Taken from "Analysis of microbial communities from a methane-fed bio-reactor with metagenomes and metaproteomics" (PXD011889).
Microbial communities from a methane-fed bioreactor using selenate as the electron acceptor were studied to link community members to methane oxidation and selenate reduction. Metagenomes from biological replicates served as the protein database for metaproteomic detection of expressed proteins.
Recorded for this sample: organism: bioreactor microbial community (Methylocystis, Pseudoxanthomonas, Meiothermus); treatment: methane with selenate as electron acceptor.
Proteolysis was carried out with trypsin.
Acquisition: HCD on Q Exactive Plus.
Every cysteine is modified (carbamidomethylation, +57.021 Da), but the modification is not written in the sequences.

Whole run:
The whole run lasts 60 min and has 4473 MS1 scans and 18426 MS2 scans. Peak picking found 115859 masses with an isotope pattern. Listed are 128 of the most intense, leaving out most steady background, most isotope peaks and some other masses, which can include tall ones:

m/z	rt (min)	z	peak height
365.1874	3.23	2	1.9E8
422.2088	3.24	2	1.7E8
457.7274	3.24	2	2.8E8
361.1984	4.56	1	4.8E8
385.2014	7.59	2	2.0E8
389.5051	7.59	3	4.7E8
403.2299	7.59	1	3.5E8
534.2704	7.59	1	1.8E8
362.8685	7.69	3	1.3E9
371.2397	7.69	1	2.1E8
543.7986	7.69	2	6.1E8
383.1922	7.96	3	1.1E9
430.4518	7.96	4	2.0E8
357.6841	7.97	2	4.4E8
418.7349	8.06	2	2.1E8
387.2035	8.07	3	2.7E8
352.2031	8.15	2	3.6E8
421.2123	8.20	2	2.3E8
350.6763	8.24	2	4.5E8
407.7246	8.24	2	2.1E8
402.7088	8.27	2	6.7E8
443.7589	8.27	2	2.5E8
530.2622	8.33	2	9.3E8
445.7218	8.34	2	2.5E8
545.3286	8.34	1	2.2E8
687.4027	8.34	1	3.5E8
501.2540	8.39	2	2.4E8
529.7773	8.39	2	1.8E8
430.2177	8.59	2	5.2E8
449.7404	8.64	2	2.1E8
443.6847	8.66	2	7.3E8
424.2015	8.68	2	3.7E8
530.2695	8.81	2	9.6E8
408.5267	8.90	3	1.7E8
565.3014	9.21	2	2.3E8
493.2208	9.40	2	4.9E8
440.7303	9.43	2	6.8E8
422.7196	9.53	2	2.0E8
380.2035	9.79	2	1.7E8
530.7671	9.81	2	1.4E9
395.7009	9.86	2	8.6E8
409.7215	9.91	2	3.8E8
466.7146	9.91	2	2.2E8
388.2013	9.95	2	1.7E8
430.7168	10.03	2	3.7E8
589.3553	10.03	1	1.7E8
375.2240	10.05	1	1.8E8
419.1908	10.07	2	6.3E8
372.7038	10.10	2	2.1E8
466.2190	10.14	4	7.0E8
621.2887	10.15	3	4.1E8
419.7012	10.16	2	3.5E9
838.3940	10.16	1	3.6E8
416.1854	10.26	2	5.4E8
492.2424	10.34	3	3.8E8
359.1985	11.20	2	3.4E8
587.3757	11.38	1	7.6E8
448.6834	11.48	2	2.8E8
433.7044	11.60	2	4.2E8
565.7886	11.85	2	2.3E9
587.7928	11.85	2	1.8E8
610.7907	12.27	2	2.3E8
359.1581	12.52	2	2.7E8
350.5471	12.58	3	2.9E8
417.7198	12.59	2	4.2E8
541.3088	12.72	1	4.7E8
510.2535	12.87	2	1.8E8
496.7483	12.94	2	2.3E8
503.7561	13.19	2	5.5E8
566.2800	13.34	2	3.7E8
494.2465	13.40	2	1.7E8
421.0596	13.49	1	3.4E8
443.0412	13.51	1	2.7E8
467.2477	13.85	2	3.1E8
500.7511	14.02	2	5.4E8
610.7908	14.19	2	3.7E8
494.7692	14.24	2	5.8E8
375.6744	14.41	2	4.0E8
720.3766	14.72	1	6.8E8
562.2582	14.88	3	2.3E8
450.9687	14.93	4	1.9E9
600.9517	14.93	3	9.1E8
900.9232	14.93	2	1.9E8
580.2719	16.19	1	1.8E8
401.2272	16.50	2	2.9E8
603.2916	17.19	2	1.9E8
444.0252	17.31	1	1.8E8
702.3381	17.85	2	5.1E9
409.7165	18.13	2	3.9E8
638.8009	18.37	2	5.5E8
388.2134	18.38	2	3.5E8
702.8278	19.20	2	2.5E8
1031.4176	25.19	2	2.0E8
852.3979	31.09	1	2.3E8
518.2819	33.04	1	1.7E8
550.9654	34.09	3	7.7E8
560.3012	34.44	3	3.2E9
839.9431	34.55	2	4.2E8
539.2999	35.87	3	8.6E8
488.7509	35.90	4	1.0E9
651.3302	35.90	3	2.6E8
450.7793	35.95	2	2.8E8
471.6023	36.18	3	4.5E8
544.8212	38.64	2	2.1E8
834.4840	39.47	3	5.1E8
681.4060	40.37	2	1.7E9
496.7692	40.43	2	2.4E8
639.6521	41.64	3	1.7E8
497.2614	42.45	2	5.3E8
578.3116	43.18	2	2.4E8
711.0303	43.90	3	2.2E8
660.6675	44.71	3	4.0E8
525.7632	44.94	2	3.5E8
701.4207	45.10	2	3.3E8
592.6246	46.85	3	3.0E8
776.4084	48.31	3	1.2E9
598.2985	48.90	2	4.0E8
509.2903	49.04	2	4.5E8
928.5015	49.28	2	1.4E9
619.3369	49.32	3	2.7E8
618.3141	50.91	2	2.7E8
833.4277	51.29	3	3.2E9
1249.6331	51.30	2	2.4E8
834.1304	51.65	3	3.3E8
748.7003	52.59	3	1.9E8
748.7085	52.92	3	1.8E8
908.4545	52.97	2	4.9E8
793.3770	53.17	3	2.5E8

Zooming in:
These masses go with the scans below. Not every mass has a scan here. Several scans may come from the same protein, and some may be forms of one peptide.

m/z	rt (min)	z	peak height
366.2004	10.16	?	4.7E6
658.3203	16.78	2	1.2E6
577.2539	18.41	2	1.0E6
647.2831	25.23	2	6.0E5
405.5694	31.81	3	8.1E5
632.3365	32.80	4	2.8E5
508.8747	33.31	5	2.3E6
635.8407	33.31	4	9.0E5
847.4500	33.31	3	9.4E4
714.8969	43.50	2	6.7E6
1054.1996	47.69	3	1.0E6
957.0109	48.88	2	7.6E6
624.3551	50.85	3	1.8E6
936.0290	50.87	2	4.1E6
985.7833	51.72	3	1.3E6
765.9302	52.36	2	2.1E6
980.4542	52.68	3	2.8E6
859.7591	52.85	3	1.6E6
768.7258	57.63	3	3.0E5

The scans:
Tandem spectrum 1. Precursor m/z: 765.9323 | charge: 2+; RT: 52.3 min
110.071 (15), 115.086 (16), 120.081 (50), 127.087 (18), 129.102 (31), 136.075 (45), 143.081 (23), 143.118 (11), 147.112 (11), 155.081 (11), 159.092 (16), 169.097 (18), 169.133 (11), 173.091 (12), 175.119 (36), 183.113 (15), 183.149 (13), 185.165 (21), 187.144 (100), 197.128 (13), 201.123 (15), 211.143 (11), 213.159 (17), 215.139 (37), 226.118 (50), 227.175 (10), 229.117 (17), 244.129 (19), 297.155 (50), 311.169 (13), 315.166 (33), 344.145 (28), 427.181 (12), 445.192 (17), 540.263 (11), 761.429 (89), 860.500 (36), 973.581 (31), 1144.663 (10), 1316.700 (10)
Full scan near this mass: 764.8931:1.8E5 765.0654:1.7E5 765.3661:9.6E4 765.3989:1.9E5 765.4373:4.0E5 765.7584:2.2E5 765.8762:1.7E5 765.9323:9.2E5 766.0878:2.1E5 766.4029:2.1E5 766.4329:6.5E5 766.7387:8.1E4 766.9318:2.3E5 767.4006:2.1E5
Likeliest peptide: not identified

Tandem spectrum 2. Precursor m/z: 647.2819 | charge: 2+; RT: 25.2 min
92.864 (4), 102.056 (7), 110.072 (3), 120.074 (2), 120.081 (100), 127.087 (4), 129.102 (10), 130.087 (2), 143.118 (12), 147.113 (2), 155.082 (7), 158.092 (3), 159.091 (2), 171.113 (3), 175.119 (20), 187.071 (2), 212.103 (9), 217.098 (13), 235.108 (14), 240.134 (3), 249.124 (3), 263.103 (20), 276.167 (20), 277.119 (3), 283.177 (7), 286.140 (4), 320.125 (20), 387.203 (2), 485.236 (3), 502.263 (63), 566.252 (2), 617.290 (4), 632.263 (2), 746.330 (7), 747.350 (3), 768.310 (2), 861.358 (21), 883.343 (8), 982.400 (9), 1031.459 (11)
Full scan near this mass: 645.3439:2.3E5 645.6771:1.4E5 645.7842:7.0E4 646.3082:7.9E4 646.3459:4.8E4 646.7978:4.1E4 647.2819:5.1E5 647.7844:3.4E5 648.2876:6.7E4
Likeliest peptide: FDGLDEDPETR
ID confidence: firm
Alternative assignments: none
Fragment matches: 102.056 imm E | 120.081 imm F | 143.118 internal GL-CO | 158.092 y1-NH3 | 171.113 internal GL | 175.119 y1 | 235.108 a2 | 263.103 b2 | 276.167 y2 | 286.140 internal DGL | 320.125 b3 | 387.203 y3-H2O | 485.236 y4-NH3 | 502.263 y4 | 617.290 y5 | 746.330 y6 | 861.358 y7 | 1031.459 y9

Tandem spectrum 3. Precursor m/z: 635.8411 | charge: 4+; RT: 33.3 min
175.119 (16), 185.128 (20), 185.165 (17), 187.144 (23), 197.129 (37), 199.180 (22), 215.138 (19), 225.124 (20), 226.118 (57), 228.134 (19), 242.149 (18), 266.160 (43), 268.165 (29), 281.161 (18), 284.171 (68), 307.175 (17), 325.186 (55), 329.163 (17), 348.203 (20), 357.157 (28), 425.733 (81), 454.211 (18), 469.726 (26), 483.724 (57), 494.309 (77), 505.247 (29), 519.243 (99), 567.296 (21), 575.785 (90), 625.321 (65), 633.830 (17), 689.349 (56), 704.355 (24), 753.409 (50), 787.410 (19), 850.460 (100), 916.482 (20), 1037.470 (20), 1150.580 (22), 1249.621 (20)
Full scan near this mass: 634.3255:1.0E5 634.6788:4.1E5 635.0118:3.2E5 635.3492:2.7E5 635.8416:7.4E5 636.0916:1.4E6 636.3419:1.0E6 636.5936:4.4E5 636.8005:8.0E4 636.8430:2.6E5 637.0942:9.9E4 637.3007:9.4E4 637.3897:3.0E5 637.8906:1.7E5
Likeliest peptide: LTAYHEGGHALVQLTVPGAMPIHK
ID confidence: good
Alternative assignments: none
Fragment matches: 185.128 internal AL | 187.144 a2 | 197.129 b2-H2O | 215.138 b2 | 226.118 internal PGA | 228.134 internal VQ | 242.149 internal QL | 266.160 y2-H2O | 268.165 b3-H2O | 284.171 y2 | 325.186 internal VPGA | 348.203 internal PIH | 357.157 internal PGAM | 425.733 y8++ | 454.211 internal PGAMP | 483.724 b9++ | 494.309 y4 | 519.243 b10++ | 567.296 internal PGAMPI | 575.785 b11++ | 625.321 b12++ | 689.349 b13++ | 753.409 y7 | 787.410 b15-H2O++ | 850.460 y8 | 1037.470 b10 | 1249.621 b12

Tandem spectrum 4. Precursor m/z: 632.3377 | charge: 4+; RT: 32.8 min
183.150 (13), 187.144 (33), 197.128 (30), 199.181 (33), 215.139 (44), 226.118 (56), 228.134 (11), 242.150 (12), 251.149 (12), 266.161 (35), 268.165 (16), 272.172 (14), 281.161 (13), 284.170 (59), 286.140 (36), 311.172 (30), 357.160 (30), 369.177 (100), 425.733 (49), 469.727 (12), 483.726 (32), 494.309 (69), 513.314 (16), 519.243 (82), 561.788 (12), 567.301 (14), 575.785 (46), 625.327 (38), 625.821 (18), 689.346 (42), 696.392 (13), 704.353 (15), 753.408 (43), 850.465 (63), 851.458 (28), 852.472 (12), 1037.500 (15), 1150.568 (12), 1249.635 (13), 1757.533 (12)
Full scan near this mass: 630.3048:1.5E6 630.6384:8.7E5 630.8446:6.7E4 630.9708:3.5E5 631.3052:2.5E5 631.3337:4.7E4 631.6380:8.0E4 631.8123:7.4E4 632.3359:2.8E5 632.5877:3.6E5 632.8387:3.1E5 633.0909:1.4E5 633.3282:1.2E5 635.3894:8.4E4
Likeliest peptide: LTAYHEGGHALVQLSVPGAMPIHK
ID confidence: good
Alternative assignments: none
Fragment matches: 187.144 a2 | 197.128 b2-H2O | 215.139 b2 | 226.118 internal PGA | 228.134 internal VQ | 242.150 internal QL | 251.149 internal IH | 266.161 y2-H2O | 268.165 b3-H2O | 284.170 y2 | 357.160 internal PGAM | 425.733 y8++ | 483.726 b9++ | 494.309 y4 | 519.243 b10++ | 575.785 b11++ | 625.327 b12++ | 689.346 b13++ | 696.392 y6 | 753.408 y7 | 850.465 y8 | 1037.500 b10 | 1150.568 b11 | 1249.635 b12

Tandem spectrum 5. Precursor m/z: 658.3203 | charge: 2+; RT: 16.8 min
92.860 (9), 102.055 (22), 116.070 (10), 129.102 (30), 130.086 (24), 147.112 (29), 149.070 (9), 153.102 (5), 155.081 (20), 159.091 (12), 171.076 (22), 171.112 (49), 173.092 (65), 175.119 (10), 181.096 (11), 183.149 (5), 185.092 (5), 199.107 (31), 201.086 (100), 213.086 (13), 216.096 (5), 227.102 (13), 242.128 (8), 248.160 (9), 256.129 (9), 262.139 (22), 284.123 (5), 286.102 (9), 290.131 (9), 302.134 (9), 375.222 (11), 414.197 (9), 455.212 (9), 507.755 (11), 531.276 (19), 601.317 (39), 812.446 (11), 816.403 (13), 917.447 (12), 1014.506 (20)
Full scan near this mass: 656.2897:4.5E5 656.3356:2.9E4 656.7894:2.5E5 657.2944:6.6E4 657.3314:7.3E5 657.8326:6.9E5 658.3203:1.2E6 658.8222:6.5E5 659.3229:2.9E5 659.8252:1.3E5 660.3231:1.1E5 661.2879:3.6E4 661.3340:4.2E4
Likeliest peptide: AETPTNTPELDK
ID confidence: firm
Alternative assignments: none
Fragment matches: 102.055 imm E | 129.102 y1-H2O | 130.086 y1-NH3 | 147.112 y1 | 171.112 internal TP-CO | 173.092 a2 | 181.096 internal TP-H2O | 199.107 internal TP | 201.086 b2 | 216.096 internal TN | 227.102 internal PE | 262.139 y2 | 284.123 b3-H2O | 302.134 b3 | 375.222 y3 | 414.197 internal TPTN | 455.212 internal PELD | 507.755 y9++ | 601.317 y5 | 816.403 y7 | 917.447 y8 | 1014.506 y9

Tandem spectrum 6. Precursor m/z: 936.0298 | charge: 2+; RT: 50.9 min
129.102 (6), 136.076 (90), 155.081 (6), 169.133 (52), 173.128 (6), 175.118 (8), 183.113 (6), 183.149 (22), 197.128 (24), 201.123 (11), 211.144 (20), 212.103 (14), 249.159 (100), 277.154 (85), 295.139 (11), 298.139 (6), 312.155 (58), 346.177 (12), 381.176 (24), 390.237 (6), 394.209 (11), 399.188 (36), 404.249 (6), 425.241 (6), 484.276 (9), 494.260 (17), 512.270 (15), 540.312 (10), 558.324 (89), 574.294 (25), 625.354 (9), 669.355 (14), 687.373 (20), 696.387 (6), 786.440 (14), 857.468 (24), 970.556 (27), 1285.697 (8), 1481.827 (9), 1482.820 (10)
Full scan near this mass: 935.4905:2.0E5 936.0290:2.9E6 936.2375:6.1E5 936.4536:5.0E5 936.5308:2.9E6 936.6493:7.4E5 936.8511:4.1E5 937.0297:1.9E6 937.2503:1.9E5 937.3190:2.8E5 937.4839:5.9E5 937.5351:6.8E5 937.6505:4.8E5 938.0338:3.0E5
Likeliest peptide: YLLPVDSIIAVEPGGTVK
ID confidence: firm
Alternative assignments: none
Fragment matches: 129.102 y1-H2O | 136.076 imm Y | 155.081 internal PG | 169.133 internal PV-CO | 173.128 internal SI-CO | 183.113 internal SI-H2O | 183.149 internal LP-CO | 197.128 internal PV | 201.123 internal SI | 211.144 internal LP | 212.103 internal PGG | 249.159 a2 | 277.154 b2 | 312.155 internal PVD | 390.237 b3 | 399.188 internal PVDS | 404.249 y4 | 425.241 internal LPVD | 512.270 internal PVDSI | 540.312 y6-H2O | 558.324 y6 | 625.354 internal PVDSII | 669.355 y7-H2O | 687.373 y7 | 786.440 y8 | 857.468 y9 | 970.556 y10 | 1285.697 y13 | 1481.827 y15 | 1482.820 y15 isotope

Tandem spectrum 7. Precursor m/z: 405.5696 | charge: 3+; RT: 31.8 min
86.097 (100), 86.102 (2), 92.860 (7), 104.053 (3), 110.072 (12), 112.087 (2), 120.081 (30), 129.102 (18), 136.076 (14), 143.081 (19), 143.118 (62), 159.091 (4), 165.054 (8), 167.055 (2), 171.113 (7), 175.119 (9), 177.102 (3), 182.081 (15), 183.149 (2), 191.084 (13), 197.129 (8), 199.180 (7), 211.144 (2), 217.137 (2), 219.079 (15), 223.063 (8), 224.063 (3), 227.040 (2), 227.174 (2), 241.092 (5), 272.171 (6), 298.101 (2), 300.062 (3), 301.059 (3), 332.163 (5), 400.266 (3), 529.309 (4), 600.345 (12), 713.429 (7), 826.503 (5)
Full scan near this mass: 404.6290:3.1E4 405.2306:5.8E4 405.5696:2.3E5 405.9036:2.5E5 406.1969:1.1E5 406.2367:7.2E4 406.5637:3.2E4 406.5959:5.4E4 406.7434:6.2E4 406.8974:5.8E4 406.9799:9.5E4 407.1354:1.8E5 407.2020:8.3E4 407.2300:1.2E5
Likeliest peptide: GLSMLLAEKPR
ID confidence: firm
Alternative assignments: none
Fragment matches: 86.097 imm L/I | 104.053 imm M | 112.087 imm R-NH3 | 143.118 a2 | 171.113 b2 | 175.119 y1 | 191.084 internal SM-CO | 199.180 internal LL-CO | 219.079 internal SM | 227.174 internal LL | 272.171 y2 | 332.163 internal LSM | 400.266 y3 | 529.309 y4 | 600.345 y5 | 713.429 y6

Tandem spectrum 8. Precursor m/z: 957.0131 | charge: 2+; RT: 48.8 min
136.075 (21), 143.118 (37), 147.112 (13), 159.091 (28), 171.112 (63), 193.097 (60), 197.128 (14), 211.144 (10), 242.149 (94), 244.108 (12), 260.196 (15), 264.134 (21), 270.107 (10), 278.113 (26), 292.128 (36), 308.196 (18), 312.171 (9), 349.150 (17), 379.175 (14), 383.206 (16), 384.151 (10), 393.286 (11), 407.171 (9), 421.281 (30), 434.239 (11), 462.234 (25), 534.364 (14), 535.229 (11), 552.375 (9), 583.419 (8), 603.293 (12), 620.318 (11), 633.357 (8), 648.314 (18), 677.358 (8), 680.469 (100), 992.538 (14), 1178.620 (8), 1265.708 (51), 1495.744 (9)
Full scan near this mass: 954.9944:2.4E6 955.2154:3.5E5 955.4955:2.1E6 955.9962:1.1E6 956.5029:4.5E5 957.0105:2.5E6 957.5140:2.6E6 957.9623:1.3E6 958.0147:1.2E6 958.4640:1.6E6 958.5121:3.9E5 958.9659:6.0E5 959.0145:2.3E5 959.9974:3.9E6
Likeliest peptide: no confident match

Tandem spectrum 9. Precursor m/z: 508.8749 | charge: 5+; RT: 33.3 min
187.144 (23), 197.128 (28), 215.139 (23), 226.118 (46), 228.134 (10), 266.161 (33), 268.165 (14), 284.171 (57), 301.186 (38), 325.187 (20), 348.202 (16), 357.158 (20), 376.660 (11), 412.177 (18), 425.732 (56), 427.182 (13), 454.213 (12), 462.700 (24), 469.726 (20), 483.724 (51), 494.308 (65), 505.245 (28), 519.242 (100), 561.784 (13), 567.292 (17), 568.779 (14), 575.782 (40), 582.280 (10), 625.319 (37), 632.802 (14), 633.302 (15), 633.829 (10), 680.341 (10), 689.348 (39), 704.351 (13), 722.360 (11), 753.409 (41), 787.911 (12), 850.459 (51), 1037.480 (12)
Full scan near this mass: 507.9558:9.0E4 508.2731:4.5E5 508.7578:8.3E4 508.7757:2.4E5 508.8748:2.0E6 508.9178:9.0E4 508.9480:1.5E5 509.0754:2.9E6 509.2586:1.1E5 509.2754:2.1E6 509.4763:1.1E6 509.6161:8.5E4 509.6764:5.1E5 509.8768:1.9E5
The same neutral mass as scan 3, at another charge and at about the same time. The peaks in common include scan 3's b11++, b12++, b13++, y2, y4, y7, y8 and y8++.
Likeliest peptide: LTAYHEGGHALVQLTVPGAMPIHK
ID confidence: good
Alternative assignments: none
Fragment matches: 187.144 a2 | 197.128 b2-H2O | 215.139 b2 | 226.118 internal PGA | 228.134 internal VQ | 266.161 y2-H2O | 268.165 b3-H2O | 284.171 y2 | 325.187 internal VPGA | 348.202 internal PIH | 357.158 internal PGAM | 425.732 y8++ | 454.213 internal PGAMP | 483.724 b9++ | 494.308 y4 | 519.242 b10++ | 567.292 internal PGAMPI | 575.782 b11++ | 625.319 b12++ | 680.341 b13-H2O++ | 689.348 b13++ | 753.409 y7 | 850.459 y8 | 1037.480 b10

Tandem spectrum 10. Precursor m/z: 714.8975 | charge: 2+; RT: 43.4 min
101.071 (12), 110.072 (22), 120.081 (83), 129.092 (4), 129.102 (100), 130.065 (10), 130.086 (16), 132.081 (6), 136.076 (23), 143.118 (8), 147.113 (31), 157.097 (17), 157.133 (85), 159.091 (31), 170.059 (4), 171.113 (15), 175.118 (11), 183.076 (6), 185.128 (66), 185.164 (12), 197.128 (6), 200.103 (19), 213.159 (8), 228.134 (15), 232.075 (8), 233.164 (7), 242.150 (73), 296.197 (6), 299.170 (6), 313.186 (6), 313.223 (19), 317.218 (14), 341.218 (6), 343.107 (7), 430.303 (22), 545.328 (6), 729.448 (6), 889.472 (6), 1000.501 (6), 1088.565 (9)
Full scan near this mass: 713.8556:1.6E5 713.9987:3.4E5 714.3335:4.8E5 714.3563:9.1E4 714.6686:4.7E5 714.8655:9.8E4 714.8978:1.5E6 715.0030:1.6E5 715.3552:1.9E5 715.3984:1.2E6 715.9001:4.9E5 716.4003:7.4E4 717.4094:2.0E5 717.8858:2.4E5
Likeliest peptide: ALGVAQCALDLGLK
ID confidence: firm
Alternative assignments: none
Fragment matches: 101.071 imm Q | 129.102 y1-H2O | 130.086 y1-NH3 | 143.118 internal LG-CO | 147.113 y1 | 157.097 internal GV | 157.133 a2 | 171.113 internal LG | 185.128 b2 | 200.103 internal AQ | 228.134 internal GVA | 232.075 internal CA | 242.150 b3 | 299.170 internal VAQ | 313.223 a4 | 317.218 y3 | 341.218 b4 | 430.303 y4 | 545.328 y5 | 729.448 y7 | 889.472 y8

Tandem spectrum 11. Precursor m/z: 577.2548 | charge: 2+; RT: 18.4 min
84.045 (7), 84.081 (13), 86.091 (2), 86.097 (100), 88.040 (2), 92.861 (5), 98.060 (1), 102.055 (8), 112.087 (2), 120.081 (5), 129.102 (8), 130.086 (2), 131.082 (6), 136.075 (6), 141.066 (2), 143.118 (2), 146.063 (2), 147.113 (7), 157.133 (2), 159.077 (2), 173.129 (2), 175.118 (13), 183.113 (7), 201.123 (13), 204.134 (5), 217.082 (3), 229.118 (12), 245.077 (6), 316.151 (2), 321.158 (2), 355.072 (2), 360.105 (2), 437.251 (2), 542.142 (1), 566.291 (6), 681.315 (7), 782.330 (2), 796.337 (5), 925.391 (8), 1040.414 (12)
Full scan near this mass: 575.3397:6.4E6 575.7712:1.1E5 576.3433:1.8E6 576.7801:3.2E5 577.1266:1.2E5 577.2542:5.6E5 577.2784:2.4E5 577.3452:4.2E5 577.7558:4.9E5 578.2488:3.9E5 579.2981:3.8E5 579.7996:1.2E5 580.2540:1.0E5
Likeliest peptide: LDEDDEVYR
ID confidence: firm
Alternative assignments: none
Fragment matches: 84.045 imm E-H2O | 86.097 imm L/I | 88.040 imm D | 102.055 imm E | 112.087 imm R-NH3 | 136.075 imm Y | 175.118 y1 | 201.123 a2 | 217.082 internal DE-CO | 229.118 b2 | 245.077 internal DE | 321.158 y2-NH3 | 360.105 internal DED | 437.251 y3 | 566.291 y4 | 681.315 y5 | 796.337 y6 | 925.391 y7 | 1040.414 y8

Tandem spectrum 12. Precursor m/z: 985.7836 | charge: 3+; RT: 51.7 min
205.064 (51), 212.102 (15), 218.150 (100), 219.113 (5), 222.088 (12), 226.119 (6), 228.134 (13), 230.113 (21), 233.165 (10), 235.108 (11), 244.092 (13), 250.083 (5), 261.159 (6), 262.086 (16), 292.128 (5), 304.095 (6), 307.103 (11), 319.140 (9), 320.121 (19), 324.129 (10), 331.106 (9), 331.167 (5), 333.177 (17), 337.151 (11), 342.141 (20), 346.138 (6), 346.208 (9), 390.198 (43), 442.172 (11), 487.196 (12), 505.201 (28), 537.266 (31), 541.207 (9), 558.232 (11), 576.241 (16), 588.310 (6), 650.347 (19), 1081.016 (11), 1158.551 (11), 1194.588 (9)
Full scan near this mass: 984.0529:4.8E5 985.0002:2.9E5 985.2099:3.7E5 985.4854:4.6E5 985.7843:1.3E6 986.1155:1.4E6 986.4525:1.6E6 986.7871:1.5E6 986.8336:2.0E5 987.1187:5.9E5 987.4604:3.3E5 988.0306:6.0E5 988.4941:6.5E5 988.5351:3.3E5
Likeliest peptide: GM(ox)GSGYAGVENELFFRPNTMMLFGDAK
ID confidence: good
Alternative assignments: none
Fragment matches: 205.064 b2 | 212.102 internal PN | 218.150 y2 | 228.134 internal AGV | 233.165 internal LF-CO | 235.108 internal YA | 244.092 internal EN | 261.159 internal LF | 262.086 b3 | 292.128 internal GYA | 320.121 internal FGD | 331.106 b4-H2O | 333.177 y3 | 342.141 b5-CH4SO | 390.198 y4 | 505.201 b6-CH4SO | 537.266 y5 | 576.241 b7-CH4SO | 650.347 y6 | 1158.551 y20++

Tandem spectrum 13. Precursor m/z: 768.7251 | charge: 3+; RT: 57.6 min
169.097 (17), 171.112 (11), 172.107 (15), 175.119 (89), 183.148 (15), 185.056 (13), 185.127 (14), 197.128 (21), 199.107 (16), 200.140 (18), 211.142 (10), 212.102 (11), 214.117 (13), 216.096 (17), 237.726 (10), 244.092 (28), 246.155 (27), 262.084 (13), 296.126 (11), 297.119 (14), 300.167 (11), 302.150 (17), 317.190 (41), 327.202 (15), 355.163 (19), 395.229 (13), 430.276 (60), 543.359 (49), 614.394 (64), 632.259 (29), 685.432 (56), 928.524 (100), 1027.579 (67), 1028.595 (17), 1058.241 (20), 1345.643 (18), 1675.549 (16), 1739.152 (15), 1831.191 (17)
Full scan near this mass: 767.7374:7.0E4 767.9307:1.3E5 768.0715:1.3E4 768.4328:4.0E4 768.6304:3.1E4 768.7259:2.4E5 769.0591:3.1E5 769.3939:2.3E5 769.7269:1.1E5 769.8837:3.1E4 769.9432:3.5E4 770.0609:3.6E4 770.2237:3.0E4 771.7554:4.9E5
Likeliest peptide: GTPGFSGADLM(ox)NLVNEAALLAAR
ID confidence: tentative
Alternative assignments: GTP(ox)GFSGADLMNLVNEAALLAAR (speculative)
Fragment matches for the first candidate: 171.112 internal TP-CO | 175.119 y1 | 185.127 internal AL | 199.107 internal TP | 214.117 internal VN | 216.096 internal SGA | 244.092 internal NE | 246.155 y2 | 262.084 internal M(ox)N | 300.167 y3-NH3 | 302.150 internal PGF | 317.190 y3 | 327.202 internal NLV | 430.276 y4 | 543.359 y5 | 614.394 y6 | 685.432 y7 | 928.524 y9 | 1027.579 y10

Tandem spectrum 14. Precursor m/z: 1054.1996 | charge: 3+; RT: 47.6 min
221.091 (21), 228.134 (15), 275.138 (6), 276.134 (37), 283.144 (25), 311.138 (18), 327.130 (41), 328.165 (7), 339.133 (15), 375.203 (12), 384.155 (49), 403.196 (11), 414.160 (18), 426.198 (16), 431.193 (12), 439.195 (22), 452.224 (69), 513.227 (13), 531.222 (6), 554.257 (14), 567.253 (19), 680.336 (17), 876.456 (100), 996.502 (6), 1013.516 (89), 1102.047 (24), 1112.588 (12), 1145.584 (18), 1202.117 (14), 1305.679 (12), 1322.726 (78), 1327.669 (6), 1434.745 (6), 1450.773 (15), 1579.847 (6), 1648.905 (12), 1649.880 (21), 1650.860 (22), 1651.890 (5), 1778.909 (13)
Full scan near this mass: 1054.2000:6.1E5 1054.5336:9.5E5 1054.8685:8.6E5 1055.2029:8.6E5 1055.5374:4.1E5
Likeliest peptide: GYYFQLLSPNDVQAQQPVVHPVIDYNR
ID confidence: good
Alternative assignments: none
Fragment matches: 221.091 b2 | 228.134 internal VQ | 276.134 internal FQ | 283.144 internal YF-CO | 311.138 internal YF | 327.130 internal PND | 384.155 b3 | 414.160 internal SPND | 426.198 internal PNDV | 439.195 internal YFQ | 452.224 y3 | 531.222 b4 | 554.257 internal PNDVQ | 567.253 y4 | 680.336 y5 | 876.456 y7 | 1013.516 y8 | 1112.588 y9

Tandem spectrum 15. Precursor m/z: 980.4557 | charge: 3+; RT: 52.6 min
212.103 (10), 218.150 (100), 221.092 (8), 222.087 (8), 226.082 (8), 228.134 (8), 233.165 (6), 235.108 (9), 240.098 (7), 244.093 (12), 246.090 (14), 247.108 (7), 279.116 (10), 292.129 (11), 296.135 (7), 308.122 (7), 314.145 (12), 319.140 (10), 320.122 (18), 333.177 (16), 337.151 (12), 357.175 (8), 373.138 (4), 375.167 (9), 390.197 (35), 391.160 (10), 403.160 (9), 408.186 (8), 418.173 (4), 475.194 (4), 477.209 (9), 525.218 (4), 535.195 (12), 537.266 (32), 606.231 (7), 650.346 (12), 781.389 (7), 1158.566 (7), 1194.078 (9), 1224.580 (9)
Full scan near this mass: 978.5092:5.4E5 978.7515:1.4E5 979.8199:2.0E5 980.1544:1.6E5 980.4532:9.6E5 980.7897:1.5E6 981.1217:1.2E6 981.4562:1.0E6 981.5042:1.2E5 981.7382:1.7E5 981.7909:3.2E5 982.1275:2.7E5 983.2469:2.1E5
Against scan 12, this peptide measures about 15.98 Da lighter. Shared peaks include that scan's y2, y3, y4, y5, y6 and y20++.
Likeliest peptide: GMGSGYAGVENELFFRPNTMMLFGDAK
ID confidence: good
Alternative assignments: none
Fragment matches: 212.103 internal PN | 218.150 y2 | 221.092 internal GY | 226.082 internal EN-H2O | 228.134 internal AGV | 235.108 internal YA | 244.093 internal EN | 246.090 b3 | 292.129 internal GYA | 308.122 internal SGY | 320.122 internal FGD | 333.177 y3 | 357.175 internal NEL | 373.138 internal ENE | 390.197 y4 | 391.160 internal FGDA | 535.195 b6-H2O | 537.266 y5 | 606.231 b7-H2O | 650.346 y6 | 781.389 y7 | 1158.566 y20++ | 1194.078 y21++ | 1224.580 y11

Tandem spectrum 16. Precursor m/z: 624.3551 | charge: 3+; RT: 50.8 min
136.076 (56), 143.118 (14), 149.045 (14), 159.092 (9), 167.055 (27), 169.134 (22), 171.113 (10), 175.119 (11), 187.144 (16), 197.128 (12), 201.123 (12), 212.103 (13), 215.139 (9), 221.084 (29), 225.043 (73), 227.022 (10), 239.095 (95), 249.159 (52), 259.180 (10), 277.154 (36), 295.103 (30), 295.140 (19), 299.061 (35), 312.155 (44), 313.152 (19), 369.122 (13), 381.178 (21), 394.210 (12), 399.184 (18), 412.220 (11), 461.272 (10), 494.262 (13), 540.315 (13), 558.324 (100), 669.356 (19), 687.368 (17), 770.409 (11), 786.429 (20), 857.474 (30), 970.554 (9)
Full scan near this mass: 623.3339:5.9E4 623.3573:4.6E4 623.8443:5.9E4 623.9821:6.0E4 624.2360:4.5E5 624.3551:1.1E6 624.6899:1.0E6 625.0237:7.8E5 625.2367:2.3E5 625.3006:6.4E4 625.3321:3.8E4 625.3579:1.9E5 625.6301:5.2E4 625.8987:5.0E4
The same neutral mass as scan 6, in a different charge state and at about the same time. Recurring here: scan 6's b2, y6, y7, y8, y9 and y10.
Likeliest peptide: YLLPVDSIIAVEPGGTVK
ID confidence: good
Alternative assignments: none
Fragment matches: 136.076 imm Y | 212.103 internal PGG | 249.159 a2 | 277.154 b2 | 312.155 internal PVD | 313.152 internal PGGT | 399.184 internal PVDS | 412.220 internal PGGTV | 461.272 y5 | 540.315 y6-H2O | 558.324 y6 | 669.356 y7-H2O | 687.368 y7 | 770.409 b7-H2O | 786.429 y8 | 857.474 y9 | 970.554 y10

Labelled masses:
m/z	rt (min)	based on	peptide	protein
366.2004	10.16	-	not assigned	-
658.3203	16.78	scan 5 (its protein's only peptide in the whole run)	AETPTNTPELDK	clpK (rests on one peptide)
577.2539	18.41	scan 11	LDEDDEVYR	secA
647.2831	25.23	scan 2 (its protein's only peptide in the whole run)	FDGLDEDPETR	metF (rests on one peptide)
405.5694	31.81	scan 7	GLSMLLAEKPR	Acyl-CoA dehydrogenase (A0ABX6EIU7)
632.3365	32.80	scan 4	LTAYHEGGHALVQLSVPGAMPIHK	a variant or close relative of ATP-dependent zinc metalloprotease FtsH (A0A9W6GU76)
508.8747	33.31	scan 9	LTAYHEGGHALVQLTVPGAMPIHK	ATP-dependent zinc metalloprotease FtsH (A0A9W6GU76)
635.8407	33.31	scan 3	LTAYHEGGHALVQLTVPGAMPIHK	ATP-dependent zinc metalloprotease FtsH (A0A9W6GU76)
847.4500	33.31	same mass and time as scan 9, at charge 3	LTAYHEGGHALVQLTVPGAMPIHK	ATP-dependent zinc metalloprotease FtsH (A0A9W6GU76)
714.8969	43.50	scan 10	ALGVAQCALDLGLK	Acyl-CoA dehydrogenase (A0ABX6EIU7)
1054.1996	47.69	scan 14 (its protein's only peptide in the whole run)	GYYFQLLSPNDVQAQQPVVHPVIDYNR	lptD (rests on one peptide)
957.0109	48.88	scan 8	not assigned	-
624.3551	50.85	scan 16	YLLPVDSIIAVEPGGTVK	rpoC
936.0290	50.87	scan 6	YLLPVDSIIAVEPGGTVK	rpoC
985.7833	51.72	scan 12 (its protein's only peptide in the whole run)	GM(ox)GSGYAGVENELFFRPNTMMLFGDAK	NAD(P) transhydrogenase subunit beta (A0ABX6EJF4) (rests on one peptide)
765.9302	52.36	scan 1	not assigned	-
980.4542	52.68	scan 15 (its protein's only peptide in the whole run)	GMGSGYAGVENELFFRPNTMMLFGDAK	NAD(P) transhydrogenase subunit beta (A0ABX6EJF4) (rests on one peptide)
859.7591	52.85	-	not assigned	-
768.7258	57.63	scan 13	GTPGFSGADLM(ox)NLVNEAALLAAR (site uncertain)	ATP-dependent zinc metalloprotease FtsH (A0A9W6GU76)

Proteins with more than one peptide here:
- Scans 3, 4, 9 and 13: 3 peptides of ATP-dependent zinc metalloprotease FtsH (ftsH_1, A0A9W6GU76, Methylocystis echinoides) or of its close relatives.
- Scans 7 and 10: 2 peptides of Acyl-CoA dehydrogenase (F7D13_08455, A0ABX6EIU7, Methylocystis rosea). These scans cover residues 348-358 and 427-440 of its 557 residues.